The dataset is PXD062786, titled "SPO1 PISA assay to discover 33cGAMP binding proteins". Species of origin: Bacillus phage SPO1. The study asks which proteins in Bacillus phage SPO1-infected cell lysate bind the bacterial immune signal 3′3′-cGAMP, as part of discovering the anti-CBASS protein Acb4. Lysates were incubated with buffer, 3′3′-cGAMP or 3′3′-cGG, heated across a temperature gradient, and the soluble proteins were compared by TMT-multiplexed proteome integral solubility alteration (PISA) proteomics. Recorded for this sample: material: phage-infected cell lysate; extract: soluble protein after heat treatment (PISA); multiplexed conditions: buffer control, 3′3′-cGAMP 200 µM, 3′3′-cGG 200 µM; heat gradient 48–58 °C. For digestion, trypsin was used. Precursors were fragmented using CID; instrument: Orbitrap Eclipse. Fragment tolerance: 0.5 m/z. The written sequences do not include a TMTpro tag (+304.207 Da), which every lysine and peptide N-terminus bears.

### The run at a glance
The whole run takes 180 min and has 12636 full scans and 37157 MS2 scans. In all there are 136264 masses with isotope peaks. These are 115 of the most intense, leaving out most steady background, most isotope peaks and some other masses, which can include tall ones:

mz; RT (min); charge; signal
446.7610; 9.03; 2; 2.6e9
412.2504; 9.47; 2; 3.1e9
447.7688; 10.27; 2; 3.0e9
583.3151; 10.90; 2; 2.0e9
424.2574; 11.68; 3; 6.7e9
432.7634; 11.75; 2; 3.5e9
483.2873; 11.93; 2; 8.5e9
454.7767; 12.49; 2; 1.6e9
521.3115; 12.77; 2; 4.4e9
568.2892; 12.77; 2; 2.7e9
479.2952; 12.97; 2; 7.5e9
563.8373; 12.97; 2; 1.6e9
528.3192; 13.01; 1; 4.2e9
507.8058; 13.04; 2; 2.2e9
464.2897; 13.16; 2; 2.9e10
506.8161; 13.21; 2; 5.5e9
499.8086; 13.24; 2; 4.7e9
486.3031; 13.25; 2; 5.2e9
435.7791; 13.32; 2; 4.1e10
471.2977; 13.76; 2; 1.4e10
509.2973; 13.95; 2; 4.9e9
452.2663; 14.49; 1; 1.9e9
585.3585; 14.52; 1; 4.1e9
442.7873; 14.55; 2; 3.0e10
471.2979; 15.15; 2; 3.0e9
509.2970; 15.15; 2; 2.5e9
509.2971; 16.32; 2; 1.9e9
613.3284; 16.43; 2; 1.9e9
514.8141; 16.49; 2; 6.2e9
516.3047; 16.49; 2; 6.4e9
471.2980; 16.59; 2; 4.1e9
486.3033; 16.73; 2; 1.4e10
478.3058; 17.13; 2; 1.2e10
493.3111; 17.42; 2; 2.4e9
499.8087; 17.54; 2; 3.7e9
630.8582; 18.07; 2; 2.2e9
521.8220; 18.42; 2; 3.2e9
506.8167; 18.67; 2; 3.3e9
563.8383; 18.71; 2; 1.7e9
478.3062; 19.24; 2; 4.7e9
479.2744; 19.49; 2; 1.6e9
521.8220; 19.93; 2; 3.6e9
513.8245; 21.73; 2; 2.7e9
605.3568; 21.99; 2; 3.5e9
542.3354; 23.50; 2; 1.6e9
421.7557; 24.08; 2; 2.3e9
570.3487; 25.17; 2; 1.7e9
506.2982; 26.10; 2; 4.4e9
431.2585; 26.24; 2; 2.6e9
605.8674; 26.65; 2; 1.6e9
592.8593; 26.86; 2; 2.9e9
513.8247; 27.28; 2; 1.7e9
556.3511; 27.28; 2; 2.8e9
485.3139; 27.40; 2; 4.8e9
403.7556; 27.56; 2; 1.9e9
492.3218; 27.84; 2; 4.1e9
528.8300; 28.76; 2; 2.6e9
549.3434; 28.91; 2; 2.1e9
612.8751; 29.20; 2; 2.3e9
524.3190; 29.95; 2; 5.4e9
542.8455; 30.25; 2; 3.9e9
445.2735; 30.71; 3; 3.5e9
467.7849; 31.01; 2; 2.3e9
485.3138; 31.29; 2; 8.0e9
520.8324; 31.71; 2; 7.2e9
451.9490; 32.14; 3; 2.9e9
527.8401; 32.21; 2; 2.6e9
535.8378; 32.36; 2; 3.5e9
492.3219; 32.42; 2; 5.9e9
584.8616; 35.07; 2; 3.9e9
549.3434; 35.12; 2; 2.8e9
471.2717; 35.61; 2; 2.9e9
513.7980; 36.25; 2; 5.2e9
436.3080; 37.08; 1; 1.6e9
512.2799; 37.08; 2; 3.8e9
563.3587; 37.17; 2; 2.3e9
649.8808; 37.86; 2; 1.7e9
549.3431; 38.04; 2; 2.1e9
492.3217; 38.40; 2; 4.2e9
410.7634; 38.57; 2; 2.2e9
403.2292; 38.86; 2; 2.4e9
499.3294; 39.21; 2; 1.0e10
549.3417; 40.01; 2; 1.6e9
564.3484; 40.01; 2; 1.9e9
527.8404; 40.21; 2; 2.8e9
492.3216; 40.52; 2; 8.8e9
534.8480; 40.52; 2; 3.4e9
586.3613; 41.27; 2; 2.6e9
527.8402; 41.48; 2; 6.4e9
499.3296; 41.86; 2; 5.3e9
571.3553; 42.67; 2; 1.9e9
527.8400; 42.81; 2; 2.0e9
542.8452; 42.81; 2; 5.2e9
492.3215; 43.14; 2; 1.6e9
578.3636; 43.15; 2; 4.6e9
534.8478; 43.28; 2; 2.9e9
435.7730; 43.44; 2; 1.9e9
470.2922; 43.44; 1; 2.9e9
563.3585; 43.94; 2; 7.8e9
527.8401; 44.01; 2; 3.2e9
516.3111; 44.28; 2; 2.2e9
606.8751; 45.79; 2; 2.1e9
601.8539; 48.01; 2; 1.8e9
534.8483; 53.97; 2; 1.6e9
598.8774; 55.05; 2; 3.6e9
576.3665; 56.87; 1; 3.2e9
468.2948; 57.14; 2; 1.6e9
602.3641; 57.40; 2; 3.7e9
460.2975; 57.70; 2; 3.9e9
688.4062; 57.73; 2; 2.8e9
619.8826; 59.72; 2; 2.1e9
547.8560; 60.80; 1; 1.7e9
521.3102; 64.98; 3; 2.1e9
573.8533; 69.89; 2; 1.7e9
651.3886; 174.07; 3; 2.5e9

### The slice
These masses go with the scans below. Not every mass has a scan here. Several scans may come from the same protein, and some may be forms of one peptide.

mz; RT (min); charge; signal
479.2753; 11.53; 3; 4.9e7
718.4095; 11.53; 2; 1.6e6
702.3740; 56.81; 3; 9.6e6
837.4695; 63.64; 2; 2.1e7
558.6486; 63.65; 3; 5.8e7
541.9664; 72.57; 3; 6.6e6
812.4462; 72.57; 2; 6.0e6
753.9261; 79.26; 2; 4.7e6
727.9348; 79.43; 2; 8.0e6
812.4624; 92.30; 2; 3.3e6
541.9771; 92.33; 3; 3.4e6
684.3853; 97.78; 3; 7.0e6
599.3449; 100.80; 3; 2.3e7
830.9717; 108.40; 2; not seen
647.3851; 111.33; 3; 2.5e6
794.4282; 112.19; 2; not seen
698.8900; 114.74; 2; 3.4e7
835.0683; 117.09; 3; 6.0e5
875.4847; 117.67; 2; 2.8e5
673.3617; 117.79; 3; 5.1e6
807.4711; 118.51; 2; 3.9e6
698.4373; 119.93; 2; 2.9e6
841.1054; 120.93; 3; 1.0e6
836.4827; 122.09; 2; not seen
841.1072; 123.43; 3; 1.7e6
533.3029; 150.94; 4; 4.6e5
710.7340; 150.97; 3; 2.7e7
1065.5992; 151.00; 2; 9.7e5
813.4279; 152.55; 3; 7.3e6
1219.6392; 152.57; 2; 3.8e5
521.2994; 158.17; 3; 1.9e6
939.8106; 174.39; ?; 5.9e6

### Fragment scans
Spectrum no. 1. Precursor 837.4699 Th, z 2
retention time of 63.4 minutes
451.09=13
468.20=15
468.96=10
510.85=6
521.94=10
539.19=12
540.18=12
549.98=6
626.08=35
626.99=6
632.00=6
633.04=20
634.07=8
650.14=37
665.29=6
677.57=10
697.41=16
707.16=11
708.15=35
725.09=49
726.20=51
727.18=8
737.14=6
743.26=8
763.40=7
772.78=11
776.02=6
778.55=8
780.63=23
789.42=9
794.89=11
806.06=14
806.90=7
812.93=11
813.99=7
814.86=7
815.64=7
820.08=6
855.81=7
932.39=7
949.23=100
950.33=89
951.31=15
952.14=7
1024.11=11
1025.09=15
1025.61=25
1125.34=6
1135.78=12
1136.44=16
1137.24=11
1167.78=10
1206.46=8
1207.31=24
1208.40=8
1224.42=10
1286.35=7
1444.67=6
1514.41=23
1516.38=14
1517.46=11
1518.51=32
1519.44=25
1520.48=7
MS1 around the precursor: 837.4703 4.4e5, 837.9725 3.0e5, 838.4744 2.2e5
Candidates:
  YASVPSDQAK (99%)
Identified fragments:
y1	451.09
b1	468.20
y2	521.94
b2	539.19
b3	626.08
b3 M+1	626.99
y3	650.14
b4-H2O	707.16
b4	725.09
y6-NH3	932.39
y6	949.23
b7	1024.11

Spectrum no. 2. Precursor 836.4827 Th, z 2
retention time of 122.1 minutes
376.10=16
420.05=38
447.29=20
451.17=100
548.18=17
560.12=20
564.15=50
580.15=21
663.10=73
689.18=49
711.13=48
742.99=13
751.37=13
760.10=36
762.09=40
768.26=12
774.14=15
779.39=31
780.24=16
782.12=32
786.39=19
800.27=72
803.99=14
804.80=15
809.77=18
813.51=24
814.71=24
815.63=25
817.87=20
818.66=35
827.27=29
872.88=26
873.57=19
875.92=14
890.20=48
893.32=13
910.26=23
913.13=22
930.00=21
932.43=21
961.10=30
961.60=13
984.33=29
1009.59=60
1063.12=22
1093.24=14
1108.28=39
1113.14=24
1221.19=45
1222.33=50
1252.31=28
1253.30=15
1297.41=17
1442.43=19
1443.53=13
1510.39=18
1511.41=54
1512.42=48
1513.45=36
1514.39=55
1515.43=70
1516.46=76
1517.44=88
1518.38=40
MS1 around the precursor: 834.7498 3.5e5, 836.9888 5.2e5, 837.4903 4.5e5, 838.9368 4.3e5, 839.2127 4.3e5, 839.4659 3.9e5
Candidates:
  DQDVQAFLK (99%)
Identified fragments:
b1	420.05
y1	451.17
b2	548.18
y2	564.15
b3	663.10
y3	711.13
b4	762.09
y4	782.12
precursor-H2O²⁺	827.27
b5	890.20
y5-NH3	893.32
y5	910.26
b6	961.10
y6	1009.59
b7	1108.28
y8	1252.31
y8 M+1	1253.30

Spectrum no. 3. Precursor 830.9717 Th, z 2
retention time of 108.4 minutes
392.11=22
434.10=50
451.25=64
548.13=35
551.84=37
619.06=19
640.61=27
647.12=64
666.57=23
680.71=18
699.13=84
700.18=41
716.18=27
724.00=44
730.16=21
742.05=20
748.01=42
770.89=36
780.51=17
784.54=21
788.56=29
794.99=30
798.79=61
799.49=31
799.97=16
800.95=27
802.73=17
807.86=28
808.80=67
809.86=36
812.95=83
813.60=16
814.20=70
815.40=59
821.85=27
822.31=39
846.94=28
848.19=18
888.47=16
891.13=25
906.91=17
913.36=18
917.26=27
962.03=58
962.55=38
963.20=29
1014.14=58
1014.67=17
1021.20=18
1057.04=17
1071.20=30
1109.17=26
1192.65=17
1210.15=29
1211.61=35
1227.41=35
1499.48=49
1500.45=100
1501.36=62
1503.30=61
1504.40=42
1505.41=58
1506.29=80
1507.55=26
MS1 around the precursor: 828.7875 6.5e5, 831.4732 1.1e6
Candidates:
  ENVTVDFTK (99%)
Identified fragments:
b1	434.10
y1	451.25
b2	548.13
a3	619.06
b3	647.12
y3	699.13
y3 M+1	700.18
b4-H2O	730.16
b4	748.01
y4	814.20
precursor-H2O²⁺	821.85
y5	913.36
y6	1014.14
b7	1109.17
y8	1227.41

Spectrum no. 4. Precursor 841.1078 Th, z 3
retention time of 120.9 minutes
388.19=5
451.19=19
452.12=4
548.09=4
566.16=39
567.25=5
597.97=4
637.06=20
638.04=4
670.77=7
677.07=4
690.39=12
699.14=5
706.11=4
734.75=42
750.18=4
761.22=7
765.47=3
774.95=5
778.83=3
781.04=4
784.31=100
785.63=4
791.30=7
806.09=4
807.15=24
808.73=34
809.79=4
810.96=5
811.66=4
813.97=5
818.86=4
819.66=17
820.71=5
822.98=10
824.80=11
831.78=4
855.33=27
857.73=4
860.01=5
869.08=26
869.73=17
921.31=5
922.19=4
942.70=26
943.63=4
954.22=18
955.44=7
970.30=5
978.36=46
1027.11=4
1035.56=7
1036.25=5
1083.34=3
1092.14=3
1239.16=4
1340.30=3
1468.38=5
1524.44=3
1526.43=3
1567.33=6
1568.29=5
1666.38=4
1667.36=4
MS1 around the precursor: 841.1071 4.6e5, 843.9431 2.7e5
Candidates:
  SAGGETPSTFTGAVVAM(+15.99)ADK (99%)
Identified fragments:
y1	451.19
y1 M+1	452.12
y2-H2O	548.09
y2	566.16
y2 M+1	567.25
y3	637.06
y3 M+1	638.04
b11²⁺	670.77
b12-H2O²⁺	690.39
b12²⁺	699.14
b5	706.11
b13²⁺	734.75
y4 or b14²⁺	784.31
b6	807.15
b15-H2O²⁺	824.80
y5	855.33
y14²⁺	857.73
b16²⁺	869.08
b17²⁺	942.70
y6	954.22
b18²⁺	978.36
b11	1340.30
b13	1468.38

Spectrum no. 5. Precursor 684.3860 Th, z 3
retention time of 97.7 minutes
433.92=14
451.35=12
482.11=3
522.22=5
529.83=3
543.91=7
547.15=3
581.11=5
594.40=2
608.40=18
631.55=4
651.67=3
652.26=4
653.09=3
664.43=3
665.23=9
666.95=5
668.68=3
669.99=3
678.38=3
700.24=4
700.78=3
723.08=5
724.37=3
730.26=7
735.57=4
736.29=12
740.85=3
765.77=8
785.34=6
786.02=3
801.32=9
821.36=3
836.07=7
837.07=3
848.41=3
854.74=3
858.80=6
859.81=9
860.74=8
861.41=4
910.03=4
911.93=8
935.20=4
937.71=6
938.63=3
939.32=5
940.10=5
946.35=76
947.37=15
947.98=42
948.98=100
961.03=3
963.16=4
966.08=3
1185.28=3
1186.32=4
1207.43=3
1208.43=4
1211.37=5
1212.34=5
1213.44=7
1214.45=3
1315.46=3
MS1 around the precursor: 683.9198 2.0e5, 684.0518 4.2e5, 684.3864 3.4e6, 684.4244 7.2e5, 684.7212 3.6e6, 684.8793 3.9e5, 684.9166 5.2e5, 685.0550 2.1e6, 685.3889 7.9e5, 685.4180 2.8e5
Candidates:
  KEGYELAAVSGYR (99%)
Identified fragments:
b2²⁺	433.92
y4	482.11
b5²⁺	608.40
y6	652.26
b6²⁺	665.23
b8²⁺	736.29

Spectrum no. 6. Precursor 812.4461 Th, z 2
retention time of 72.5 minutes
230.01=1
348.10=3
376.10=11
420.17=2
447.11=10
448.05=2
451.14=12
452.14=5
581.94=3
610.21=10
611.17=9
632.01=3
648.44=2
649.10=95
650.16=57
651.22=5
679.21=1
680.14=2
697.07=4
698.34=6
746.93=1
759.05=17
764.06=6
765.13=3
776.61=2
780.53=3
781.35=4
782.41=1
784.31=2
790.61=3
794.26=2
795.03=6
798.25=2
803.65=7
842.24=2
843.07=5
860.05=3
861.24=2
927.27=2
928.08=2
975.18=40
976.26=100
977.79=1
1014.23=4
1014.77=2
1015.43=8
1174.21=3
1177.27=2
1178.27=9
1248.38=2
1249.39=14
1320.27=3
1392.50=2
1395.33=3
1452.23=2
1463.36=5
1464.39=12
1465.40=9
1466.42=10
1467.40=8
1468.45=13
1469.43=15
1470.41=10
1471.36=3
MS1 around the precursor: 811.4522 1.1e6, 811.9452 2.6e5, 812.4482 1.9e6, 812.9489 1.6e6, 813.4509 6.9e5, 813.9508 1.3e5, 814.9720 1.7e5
Candidates:
  AAYSYDPTK (99%)
Identified fragments:
a1	348.10
b1	376.10
b2	447.11
b2 M+1	448.05
y1	451.14
y1 M+1	452.14
b3	610.21
y3	649.10
b4-H2O	679.21
b4	697.07
b5-H2O	842.24
y5	927.27
b6	975.18
y6	1014.23
y8	1248.38

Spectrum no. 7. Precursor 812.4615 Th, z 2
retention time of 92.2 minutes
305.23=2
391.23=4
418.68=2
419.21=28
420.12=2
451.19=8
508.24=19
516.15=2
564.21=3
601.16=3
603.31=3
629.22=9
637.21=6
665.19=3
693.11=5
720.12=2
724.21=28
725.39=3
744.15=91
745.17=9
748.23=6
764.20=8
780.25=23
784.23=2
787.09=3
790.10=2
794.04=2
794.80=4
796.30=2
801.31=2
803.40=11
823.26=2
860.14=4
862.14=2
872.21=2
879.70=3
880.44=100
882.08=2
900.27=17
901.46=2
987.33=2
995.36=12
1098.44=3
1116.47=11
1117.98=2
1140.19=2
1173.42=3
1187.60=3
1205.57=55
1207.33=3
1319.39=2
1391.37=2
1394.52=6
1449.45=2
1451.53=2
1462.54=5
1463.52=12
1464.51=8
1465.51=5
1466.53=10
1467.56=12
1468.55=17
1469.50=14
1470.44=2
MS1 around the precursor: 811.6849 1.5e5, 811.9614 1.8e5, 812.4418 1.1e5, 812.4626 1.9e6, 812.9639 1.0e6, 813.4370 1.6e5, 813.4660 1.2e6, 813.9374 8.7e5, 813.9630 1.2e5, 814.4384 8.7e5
Candidates:
  NPLDGVSEGK (99%)
Identified fragments:
a1	391.23
b1	419.21
b1 M+1	420.12
y1	451.19
y2	508.24
b2	516.15
a3	601.16
y9²⁺	603.31
b3	629.22
y3	637.21
y4	724.21
y4 M+1	725.39
b4	744.15
b4 M+1	745.17
b5-NH3	784.23
b5	801.31
precursor-H2O²⁺	803.40
y6	880.44
b6	900.27
b6 M+1	901.46
y7	995.36
b8-H2O	1098.44
b8	1116.47
b9	1173.42
y9-H2O	1187.60
y9	1205.57

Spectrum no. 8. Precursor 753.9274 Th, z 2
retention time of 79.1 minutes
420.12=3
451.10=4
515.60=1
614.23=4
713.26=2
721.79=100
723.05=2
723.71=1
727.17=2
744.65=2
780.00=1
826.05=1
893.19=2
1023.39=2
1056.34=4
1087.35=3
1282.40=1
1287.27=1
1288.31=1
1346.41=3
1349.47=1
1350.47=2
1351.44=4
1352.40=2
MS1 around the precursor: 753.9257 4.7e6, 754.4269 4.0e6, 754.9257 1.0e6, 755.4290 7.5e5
Candidates:
  DNM(+15.99)VLYK (90%)
Identified fragments:
b1	420.12
y1	451.10
y2	614.23
y3	727.17
precursor-H2O²⁺	744.65
b5	893.19
b6	1056.34
y6	1087.35

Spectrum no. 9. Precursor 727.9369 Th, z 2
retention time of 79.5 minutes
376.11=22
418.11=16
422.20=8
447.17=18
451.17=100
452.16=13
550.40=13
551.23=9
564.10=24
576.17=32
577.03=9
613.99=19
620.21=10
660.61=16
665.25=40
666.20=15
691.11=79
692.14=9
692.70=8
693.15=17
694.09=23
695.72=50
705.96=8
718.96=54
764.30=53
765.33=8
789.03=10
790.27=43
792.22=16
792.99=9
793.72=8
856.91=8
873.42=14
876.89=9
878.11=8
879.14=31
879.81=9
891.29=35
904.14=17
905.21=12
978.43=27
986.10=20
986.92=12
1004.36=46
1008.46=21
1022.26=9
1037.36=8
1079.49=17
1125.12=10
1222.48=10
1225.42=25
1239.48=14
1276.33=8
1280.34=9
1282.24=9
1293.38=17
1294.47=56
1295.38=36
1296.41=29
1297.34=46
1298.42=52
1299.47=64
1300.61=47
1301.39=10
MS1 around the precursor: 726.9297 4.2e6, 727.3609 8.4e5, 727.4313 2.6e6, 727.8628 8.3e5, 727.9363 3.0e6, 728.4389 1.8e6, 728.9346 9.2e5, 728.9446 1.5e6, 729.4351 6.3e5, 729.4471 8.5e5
Candidates:
  AAEDVTIK (99%)
Identified fragments:
b1	376.11
b2	447.17
y1	451.17
y1 M+1	452.16
y2	564.10
b3	576.17
b3 M+1	577.03
y3	665.25
y3 M+1	666.20
b4	691.11
b4 M+1	692.14
precursor-H2O²⁺	718.96
y4	764.30
y4 M+1	765.33
b5	790.27
b6	891.29
b7	1004.36
y6	1008.46
y7	1079.49

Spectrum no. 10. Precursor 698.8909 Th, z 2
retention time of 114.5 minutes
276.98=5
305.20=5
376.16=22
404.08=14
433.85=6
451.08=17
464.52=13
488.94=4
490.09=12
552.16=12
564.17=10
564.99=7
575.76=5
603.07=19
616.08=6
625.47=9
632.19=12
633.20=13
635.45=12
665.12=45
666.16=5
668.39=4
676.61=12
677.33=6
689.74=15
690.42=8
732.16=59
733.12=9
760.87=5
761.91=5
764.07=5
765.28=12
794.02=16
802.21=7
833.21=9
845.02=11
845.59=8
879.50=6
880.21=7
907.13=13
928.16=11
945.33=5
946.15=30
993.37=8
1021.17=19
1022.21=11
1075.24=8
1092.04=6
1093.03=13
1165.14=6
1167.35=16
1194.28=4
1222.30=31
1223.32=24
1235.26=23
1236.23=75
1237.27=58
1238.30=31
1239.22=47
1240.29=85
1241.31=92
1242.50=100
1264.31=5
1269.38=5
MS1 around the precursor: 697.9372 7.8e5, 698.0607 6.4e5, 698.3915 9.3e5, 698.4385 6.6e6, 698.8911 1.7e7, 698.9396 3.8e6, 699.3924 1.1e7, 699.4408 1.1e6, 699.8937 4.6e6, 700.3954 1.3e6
Candidates:
  ANIELTFER (99%)
Identified fragments:
b1	376.16
y3-NH3	433.85
y3	451.08
b2	490.09
y4	552.16
b3	603.07
y5	665.12
y5 M+1	666.16
precursor-H2O²⁺	689.74
precursor-NH3²⁺	690.42
b4	732.16
b4 M+1	733.12
y6	794.02
b5	845.02
y7	907.13
b6-H2O	928.16
b6	946.15
y8	1021.17
y8 M+1	1022.21
b7-H2O	1075.24
a8	1194.28
b8	1222.30
b8 M+1	1223.32

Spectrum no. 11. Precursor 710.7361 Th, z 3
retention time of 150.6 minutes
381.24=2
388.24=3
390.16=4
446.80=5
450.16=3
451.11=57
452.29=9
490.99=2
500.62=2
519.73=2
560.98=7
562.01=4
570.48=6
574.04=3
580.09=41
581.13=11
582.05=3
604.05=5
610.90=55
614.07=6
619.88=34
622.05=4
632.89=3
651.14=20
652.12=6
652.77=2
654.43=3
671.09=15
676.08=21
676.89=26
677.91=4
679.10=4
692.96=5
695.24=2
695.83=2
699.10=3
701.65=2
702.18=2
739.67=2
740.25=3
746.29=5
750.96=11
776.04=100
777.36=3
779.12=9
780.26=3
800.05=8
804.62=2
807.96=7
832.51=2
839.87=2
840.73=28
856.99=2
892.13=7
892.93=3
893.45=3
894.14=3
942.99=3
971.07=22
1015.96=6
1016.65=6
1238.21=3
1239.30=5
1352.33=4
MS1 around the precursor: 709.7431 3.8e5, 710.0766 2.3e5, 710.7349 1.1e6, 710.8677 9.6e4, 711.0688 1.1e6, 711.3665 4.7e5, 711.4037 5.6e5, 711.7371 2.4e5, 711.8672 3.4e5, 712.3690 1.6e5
Candidates:
  QEAIYETVLQAEK (99%)
Identified fragments:
y1	451.11
y1 M+1	452.29
y2	580.09
y2 M+1	581.13
y8²⁺ or b8-H2O²⁺	610.90
b8²⁺	619.88
y3	651.14
y3 M+1	652.12
b9²⁺	676.08
b4	746.29
b11²⁺	776.04
y4	779.12
y4 M+1	780.26

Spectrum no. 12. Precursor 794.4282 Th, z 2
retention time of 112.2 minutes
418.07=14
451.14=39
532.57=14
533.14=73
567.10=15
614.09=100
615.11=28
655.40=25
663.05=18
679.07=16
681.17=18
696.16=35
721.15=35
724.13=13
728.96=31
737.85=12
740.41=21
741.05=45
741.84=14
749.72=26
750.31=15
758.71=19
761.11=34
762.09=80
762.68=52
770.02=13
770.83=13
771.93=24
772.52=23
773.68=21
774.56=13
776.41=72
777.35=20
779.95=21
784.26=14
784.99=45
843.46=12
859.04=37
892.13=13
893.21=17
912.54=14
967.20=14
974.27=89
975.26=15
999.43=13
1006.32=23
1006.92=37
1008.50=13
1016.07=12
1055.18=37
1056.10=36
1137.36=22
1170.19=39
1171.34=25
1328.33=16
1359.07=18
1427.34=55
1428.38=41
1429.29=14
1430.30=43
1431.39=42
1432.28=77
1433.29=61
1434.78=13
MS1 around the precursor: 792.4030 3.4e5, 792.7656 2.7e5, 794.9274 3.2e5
Candidates:
  LDYYDYK (99%)
Identified fragments:
b1	418.07
y1	451.14
b2	533.14
y2	614.09
y2 M+1	615.11
b3	696.16
y3	728.96
precursor-H2O²⁺	784.99
b4	859.04
y4	892.13
b5	974.27
b5 M+1	975.26
y5	1055.18
b6	1137.36
y6	1170.19
y6 M+1	1171.34

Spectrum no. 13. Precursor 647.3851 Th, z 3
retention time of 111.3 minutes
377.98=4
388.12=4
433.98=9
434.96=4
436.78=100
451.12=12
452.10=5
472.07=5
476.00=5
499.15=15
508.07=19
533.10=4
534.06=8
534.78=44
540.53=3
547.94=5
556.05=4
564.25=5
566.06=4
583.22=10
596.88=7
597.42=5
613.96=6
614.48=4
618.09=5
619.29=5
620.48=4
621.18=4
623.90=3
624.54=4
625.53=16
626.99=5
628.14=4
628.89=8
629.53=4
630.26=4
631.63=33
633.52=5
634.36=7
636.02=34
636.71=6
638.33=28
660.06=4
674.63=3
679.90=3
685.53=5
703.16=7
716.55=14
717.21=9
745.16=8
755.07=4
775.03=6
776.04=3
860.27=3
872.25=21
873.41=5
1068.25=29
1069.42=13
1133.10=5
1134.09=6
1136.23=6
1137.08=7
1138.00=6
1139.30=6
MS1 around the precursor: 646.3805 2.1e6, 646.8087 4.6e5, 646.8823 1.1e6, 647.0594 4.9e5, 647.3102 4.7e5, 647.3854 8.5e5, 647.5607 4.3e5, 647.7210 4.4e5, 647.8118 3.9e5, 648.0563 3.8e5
Candidates:
  EHALIEAPPGIGK (99%)
Identified fragments:
b4²⁺	377.98
b1	433.98
y6²⁺	436.78
y1	451.12
y1 M+1	452.10
y7²⁺	472.07
b6²⁺	499.15
y2	508.07
b7²⁺	534.78
b8²⁺	583.22
y3	621.18
b9²⁺	631.63
b11²⁺	716.55
y6	872.25
y6 M+1	873.41
b7	1068.25
b7 M+1	1069.42

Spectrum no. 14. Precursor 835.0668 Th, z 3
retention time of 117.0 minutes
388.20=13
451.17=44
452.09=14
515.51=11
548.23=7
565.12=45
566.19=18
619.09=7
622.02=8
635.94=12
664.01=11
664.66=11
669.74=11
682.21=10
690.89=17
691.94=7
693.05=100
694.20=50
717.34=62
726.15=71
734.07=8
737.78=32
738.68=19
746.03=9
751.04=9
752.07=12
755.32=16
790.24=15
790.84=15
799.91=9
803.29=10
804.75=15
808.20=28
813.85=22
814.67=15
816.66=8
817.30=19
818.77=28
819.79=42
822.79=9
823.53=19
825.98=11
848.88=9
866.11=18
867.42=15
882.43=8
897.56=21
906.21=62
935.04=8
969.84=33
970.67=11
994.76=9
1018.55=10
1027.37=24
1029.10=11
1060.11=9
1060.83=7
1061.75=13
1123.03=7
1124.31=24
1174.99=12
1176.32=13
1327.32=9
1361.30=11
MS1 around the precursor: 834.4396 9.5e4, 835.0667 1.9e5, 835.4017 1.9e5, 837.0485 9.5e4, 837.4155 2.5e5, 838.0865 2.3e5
Candidates:
  TSEAPGFEGM(+15.99)FYDDANK (99%)
Identified fragments:
y1	451.17
y1 M+1	452.09
y2-NH3	548.23
y2	565.12
y2 M+1	566.19
y3-NH3	619.09
b3	622.02
b10²⁺	664.01
y9²⁺	690.89
b4	693.05
b4 M+1	694.20
b11²⁺	737.78
y4	751.04
y10²⁺	755.32
b5	790.24
b12²⁺ or y11-H2O²⁺	819.79
y5	866.11
y13²⁺	906.21
b15²⁺	969.84
y6	1029.10
y7	1176.32
b10	1327.32

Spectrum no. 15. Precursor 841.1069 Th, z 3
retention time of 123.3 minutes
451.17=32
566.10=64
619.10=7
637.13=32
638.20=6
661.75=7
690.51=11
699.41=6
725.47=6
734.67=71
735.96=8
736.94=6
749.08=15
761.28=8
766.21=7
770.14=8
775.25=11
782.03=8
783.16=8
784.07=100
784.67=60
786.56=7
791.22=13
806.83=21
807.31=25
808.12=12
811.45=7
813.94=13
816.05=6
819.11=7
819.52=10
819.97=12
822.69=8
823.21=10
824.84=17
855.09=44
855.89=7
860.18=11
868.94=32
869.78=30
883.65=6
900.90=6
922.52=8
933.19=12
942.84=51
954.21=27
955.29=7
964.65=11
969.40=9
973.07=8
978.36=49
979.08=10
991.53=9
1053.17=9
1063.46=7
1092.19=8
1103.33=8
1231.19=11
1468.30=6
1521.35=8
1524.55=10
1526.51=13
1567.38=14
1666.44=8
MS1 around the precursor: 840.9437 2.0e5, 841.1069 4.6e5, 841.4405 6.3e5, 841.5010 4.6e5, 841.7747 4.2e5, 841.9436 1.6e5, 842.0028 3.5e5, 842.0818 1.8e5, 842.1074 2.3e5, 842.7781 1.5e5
Same precursor as scan 4, but 2 min later. The peaks in common include scan 4's b13²⁺, b17²⁺, b18²⁺, y1, y2, y3, y5 and y6.
Candidates:
  SAGGETPSTFTGAVVAM(+15.99)ADK (99%)
Identified fragments:
y1	451.17
y2	566.10
y3-H2O	619.10
y3	637.13
y3 M+1	638.20
b11-H2O²⁺	661.75
b12²⁺	699.41
b13²⁺	734.67
b14-H2O²⁺	775.25
y4	784.07
b14²⁺	784.67
b6	807.31
b6 M+1	808.12
b15-H2O²⁺	824.84
y5	855.09
y5 M+1	855.89
b16-H2O²⁺	860.18
b17²⁺	942.84
y6	954.21
y6 M+1	955.29
b18-H2O²⁺	969.40
y16²⁺	973.07
b18²⁺	978.36
y7	1053.17
b9	1092.19
b13	1468.30
b14	1567.38
b15	1666.44

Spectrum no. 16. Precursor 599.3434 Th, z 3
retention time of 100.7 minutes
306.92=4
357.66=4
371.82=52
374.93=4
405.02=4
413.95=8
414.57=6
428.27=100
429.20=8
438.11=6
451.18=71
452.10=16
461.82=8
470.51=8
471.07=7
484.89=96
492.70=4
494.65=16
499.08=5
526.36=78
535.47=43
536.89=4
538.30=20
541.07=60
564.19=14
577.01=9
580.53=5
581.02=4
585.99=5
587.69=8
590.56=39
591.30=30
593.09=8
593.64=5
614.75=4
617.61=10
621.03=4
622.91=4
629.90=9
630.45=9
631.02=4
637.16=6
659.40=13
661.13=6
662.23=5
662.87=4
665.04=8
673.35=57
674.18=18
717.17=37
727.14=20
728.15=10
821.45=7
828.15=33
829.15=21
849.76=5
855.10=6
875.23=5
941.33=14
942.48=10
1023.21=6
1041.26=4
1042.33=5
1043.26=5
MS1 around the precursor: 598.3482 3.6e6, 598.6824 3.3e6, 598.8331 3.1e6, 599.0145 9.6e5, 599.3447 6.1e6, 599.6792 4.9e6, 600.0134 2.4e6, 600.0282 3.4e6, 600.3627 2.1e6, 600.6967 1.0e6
Candidates:
  GHNEIITEFK (98%)
Identified fragments:
b4²⁺	371.82
b5²⁺	428.27
y1	451.18
y1 M+1	452.10
b6²⁺	484.89
b2	499.08
b7-H2O²⁺	526.36
b7²⁺	535.47
b8-H2O²⁺	590.56
b9²⁺	673.35
y3	727.14
y3 M+1	728.15
y4	828.15
y4 M+1	829.15
y5	941.33
y5 M+1	942.48

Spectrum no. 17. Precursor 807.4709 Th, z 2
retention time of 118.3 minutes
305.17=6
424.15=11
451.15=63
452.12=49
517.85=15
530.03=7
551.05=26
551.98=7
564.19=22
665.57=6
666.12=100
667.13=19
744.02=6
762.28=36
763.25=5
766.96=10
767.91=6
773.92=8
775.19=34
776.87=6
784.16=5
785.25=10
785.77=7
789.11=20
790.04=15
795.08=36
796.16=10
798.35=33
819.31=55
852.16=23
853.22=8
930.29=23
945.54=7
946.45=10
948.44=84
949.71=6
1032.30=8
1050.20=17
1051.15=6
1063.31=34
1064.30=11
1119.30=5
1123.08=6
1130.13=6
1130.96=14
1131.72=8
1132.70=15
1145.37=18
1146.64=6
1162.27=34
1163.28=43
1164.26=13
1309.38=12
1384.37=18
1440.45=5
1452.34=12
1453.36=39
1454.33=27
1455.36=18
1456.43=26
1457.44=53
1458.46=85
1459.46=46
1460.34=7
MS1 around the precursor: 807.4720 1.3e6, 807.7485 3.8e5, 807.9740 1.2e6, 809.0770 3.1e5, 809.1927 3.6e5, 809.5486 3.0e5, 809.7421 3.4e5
Candidates:
  FVDEGPTLK (99%)
Identified fragments:
a1	424.15
y1	451.15
b2	551.05
b2 M+1	551.98
y2	564.19
b3	666.12
b3 M+1	667.13
y4	762.28
y4 M+1	763.25
b4	795.08
b4 M+1	796.16
precursor-H2O²⁺	798.35
y5	819.31
b5	852.16
b5 M+1	853.22
y6-H2O	930.29
y6	948.44
b7-H2O	1032.30
b7	1050.20
b7 M+1	1051.15
y7	1063.31
y7 M+1	1064.30
b8-H2O or y8-NH3	1145.37
y8	1162.27
b8	1163.28
b8 M+1	1164.26

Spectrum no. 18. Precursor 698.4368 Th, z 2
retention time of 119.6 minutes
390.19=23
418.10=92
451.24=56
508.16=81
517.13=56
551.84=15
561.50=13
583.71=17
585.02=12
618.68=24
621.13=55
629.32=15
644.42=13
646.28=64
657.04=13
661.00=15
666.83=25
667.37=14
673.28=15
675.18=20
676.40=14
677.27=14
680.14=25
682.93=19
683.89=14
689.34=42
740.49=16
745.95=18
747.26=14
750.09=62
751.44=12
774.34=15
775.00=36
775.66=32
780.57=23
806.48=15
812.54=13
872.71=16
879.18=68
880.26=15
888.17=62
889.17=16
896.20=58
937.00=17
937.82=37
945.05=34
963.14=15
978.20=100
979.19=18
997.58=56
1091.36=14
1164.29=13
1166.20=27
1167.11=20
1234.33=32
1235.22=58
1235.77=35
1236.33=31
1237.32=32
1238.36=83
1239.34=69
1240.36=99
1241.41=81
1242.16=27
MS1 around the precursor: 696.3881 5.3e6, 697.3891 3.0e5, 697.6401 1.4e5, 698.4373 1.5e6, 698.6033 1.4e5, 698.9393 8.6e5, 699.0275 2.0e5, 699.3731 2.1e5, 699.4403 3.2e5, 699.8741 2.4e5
Candidates:
  LVEELGK (98%)
Identified fragments:
a1	390.19
b1	418.10
y1	451.24
y2	508.16
b2	517.13
y3	621.13
b3	646.28
precursor-H2O²⁺	689.34
y4	750.09
y5	879.18
y5 M+1	880.26
b5	888.17
b5 M+1	889.17
y6	978.20
y6 M+1	979.19

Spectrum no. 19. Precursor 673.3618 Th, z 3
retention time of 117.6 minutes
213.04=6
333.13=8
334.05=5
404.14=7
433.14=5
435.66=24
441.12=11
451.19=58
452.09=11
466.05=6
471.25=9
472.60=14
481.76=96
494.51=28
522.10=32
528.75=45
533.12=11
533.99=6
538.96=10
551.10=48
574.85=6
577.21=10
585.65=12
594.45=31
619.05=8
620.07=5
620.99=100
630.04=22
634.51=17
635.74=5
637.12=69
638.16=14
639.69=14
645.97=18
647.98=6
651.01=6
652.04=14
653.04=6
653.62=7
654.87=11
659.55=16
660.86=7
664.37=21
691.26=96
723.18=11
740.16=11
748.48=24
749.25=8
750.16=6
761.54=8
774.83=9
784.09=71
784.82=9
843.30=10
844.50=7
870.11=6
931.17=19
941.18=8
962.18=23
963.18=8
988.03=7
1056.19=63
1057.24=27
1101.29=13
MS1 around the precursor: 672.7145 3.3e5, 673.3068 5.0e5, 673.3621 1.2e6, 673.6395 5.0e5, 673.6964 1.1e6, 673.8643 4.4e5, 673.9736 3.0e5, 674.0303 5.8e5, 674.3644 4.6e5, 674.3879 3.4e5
Candidates:
  YALAM(+15.99)ADPDIDAK (99%)
Identified fragments:
b5²⁺	435.66
y1	451.19
y1 M+1	452.09
b6²⁺	471.25
y6-H2O²⁺	472.60
y6²⁺	481.76
y2	522.10
b7²⁺	528.75
b2 or y7²⁺	538.96
y8²⁺	574.85
b8²⁺	577.21
y3-H2O	619.05
b9²⁺	634.51
y3	637.12
y3 M+1	638.16
y9²⁺	647.98
b3	652.04
b3 M+1	653.04
b10²⁺	691.26
b4	723.18
y11²⁺	740.16
b11²⁺	748.48
b12²⁺	784.09
b5	870.11
b6	941.18
y6	962.18
y6 M+1	963.18
b7	1056.19
b7 M+1	1057.24

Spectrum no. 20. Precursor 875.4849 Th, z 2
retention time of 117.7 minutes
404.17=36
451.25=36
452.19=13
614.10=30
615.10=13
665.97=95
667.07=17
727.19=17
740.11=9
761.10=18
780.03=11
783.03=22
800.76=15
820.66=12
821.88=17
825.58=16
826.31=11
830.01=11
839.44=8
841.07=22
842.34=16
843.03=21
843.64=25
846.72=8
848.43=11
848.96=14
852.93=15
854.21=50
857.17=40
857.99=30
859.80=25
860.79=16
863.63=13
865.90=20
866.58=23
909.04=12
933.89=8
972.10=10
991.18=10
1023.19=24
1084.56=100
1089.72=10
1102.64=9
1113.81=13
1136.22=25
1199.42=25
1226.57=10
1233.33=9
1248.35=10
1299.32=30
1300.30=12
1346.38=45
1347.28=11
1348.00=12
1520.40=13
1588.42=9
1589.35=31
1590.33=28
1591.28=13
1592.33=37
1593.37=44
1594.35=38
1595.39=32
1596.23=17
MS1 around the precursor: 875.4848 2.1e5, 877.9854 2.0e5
Candidates:
  VFDGGENIYK (99%)
Identified fragments:
b1	404.17
y1	451.25
y1 M+1	452.19
y2	614.10
y2 M+1	615.10
b3	665.97
b3 M+1	667.07
y3	727.19
b5	780.03
y4	841.07
b6	909.04
b7	1023.19
y7	1084.56
b8	1136.22
y8	1199.42
b9	1299.32
b9 M+1	1300.30
y9	1346.38
y9 M+1	1347.28

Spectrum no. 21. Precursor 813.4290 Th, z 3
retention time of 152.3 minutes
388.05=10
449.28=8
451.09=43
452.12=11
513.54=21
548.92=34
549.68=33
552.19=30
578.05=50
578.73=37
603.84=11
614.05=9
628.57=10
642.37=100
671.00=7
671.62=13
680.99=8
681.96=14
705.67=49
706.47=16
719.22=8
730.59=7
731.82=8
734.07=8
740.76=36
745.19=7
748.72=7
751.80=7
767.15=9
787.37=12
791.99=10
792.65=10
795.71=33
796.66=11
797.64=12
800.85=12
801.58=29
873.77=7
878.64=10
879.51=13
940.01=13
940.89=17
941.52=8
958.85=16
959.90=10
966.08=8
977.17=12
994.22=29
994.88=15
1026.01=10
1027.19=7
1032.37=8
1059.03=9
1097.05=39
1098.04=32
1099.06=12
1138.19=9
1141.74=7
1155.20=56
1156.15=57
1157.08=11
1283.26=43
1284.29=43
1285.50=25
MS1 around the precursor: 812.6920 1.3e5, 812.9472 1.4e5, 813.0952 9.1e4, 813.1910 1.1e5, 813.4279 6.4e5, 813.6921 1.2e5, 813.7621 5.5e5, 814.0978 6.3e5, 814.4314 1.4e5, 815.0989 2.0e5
Candidates:
  SGTIAYEAWPVYDETK (99%)
Identified fragments:
y1	451.09
y1 M+1	452.12
b8²⁺	548.92
y2	552.19
y7²⁺	578.05
b9²⁺	642.37
y8²⁺	671.62
y3	680.99
b5	734.07
b11²⁺	740.76
b13²⁺ or y12-H2O²⁺	879.51
b15²⁺	994.22
y7	1155.20
b9	1283.26
b9 M+1	1284.29

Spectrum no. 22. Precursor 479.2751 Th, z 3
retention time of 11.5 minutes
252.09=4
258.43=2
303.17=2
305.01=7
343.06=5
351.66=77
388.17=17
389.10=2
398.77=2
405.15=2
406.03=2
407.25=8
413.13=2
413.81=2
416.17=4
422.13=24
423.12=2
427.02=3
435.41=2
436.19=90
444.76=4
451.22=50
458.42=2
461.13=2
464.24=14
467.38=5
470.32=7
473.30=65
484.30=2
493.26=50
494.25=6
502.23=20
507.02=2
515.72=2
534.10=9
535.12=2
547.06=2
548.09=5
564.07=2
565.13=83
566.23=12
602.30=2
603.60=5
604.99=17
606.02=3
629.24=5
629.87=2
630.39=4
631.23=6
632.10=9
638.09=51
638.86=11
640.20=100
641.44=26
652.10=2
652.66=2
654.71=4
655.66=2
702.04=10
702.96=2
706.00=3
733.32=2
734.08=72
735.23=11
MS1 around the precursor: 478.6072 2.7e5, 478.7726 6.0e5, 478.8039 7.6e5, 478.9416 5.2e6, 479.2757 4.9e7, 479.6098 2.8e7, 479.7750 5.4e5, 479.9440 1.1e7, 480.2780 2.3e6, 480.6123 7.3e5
Candidates:
  TQAEHNK (99%)
Identified fragments:
y3²⁺	351.66
b1	406.03
y4-H2O²⁺	407.25
y4²⁺	416.17
b5²⁺	436.19
y1	451.22
precursor-H2O³⁺	473.30
b6²⁺	493.26
b2	534.10
b2 M+1	535.12
y2	565.13
y2 M+1	566.23
b3	604.99
b3 M+1	606.02
y3	702.04
y3 M+1	702.96
b4	734.08
b4 M+1	735.23

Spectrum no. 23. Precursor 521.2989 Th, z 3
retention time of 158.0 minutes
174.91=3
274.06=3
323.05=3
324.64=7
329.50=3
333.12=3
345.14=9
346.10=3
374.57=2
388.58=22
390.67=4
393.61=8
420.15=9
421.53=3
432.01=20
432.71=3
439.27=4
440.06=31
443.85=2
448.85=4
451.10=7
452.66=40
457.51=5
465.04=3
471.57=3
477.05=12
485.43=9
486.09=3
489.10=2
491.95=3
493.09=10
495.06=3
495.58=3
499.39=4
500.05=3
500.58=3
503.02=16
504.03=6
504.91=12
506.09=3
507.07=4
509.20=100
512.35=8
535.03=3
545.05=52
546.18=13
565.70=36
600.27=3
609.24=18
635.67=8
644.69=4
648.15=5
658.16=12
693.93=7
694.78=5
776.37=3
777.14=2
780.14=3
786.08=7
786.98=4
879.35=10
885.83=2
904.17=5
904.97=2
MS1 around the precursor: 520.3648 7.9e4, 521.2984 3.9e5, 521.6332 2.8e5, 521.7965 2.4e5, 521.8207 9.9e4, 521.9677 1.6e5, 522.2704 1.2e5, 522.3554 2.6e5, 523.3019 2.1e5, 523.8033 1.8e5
Candidates:
  DDLQQIISAVR (99%)
Identified fragments:
y1	174.91
y2	274.06
y6²⁺	329.50
y3	345.14
b4²⁺	388.58
y7²⁺	393.61
b1	420.15
y4	432.01
b5²⁺	452.66
y8²⁺	457.51
a2	507.07
b6²⁺	509.20
b2	535.03
y5	545.05
y5 M+1	546.18
b7²⁺	565.70
b8²⁺	609.24
b3	648.15
y6	658.16
b5	904.17

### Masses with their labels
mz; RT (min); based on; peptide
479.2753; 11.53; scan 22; TQAEHNK
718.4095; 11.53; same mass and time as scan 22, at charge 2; TQAEHNK
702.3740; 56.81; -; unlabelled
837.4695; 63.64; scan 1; YASVPSDQAK
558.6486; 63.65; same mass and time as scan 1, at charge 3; YASVPSDQAK
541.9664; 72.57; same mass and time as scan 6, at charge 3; AAYSYDPTK
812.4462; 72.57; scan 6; AAYSYDPTK
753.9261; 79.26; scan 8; DNM(+15.99)VLYK
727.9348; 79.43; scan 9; AAEDVTIK
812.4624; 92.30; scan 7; NPLDGVSEGK
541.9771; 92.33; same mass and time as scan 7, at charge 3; NPLDGVSEGK
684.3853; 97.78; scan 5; KEGYELAAVSGYR
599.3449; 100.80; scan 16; GHNEIITEFK
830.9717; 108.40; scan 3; ENVTVDFTK
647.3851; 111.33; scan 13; EHALIEAPPGIGK
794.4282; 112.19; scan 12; LDYYDYK
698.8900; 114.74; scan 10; ANIELTFER
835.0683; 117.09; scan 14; TSEAPGFEGM(+15.99)FYDDANK
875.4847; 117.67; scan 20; VFDGGENIYK
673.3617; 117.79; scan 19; YALAM(+15.99)ADPDIDAK
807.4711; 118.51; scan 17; FVDEGPTLK
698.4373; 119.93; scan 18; LVEELGK
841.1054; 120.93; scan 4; SAGGETPSTFTGAVVAM(+15.99)ADK
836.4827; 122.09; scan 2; DQDVQAFLK
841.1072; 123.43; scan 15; SAGGETPSTFTGAVVAM(+15.99)ADK
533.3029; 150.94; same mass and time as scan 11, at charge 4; QEAIYETVLQAEK
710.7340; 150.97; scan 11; QEAIYETVLQAEK
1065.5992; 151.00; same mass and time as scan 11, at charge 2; QEAIYETVLQAEK
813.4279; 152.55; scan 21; SGTIAYEAWPVYDETK
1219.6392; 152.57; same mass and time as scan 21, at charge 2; SGTIAYEAWPVYDETK
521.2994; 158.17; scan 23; DDLQQIISAVR
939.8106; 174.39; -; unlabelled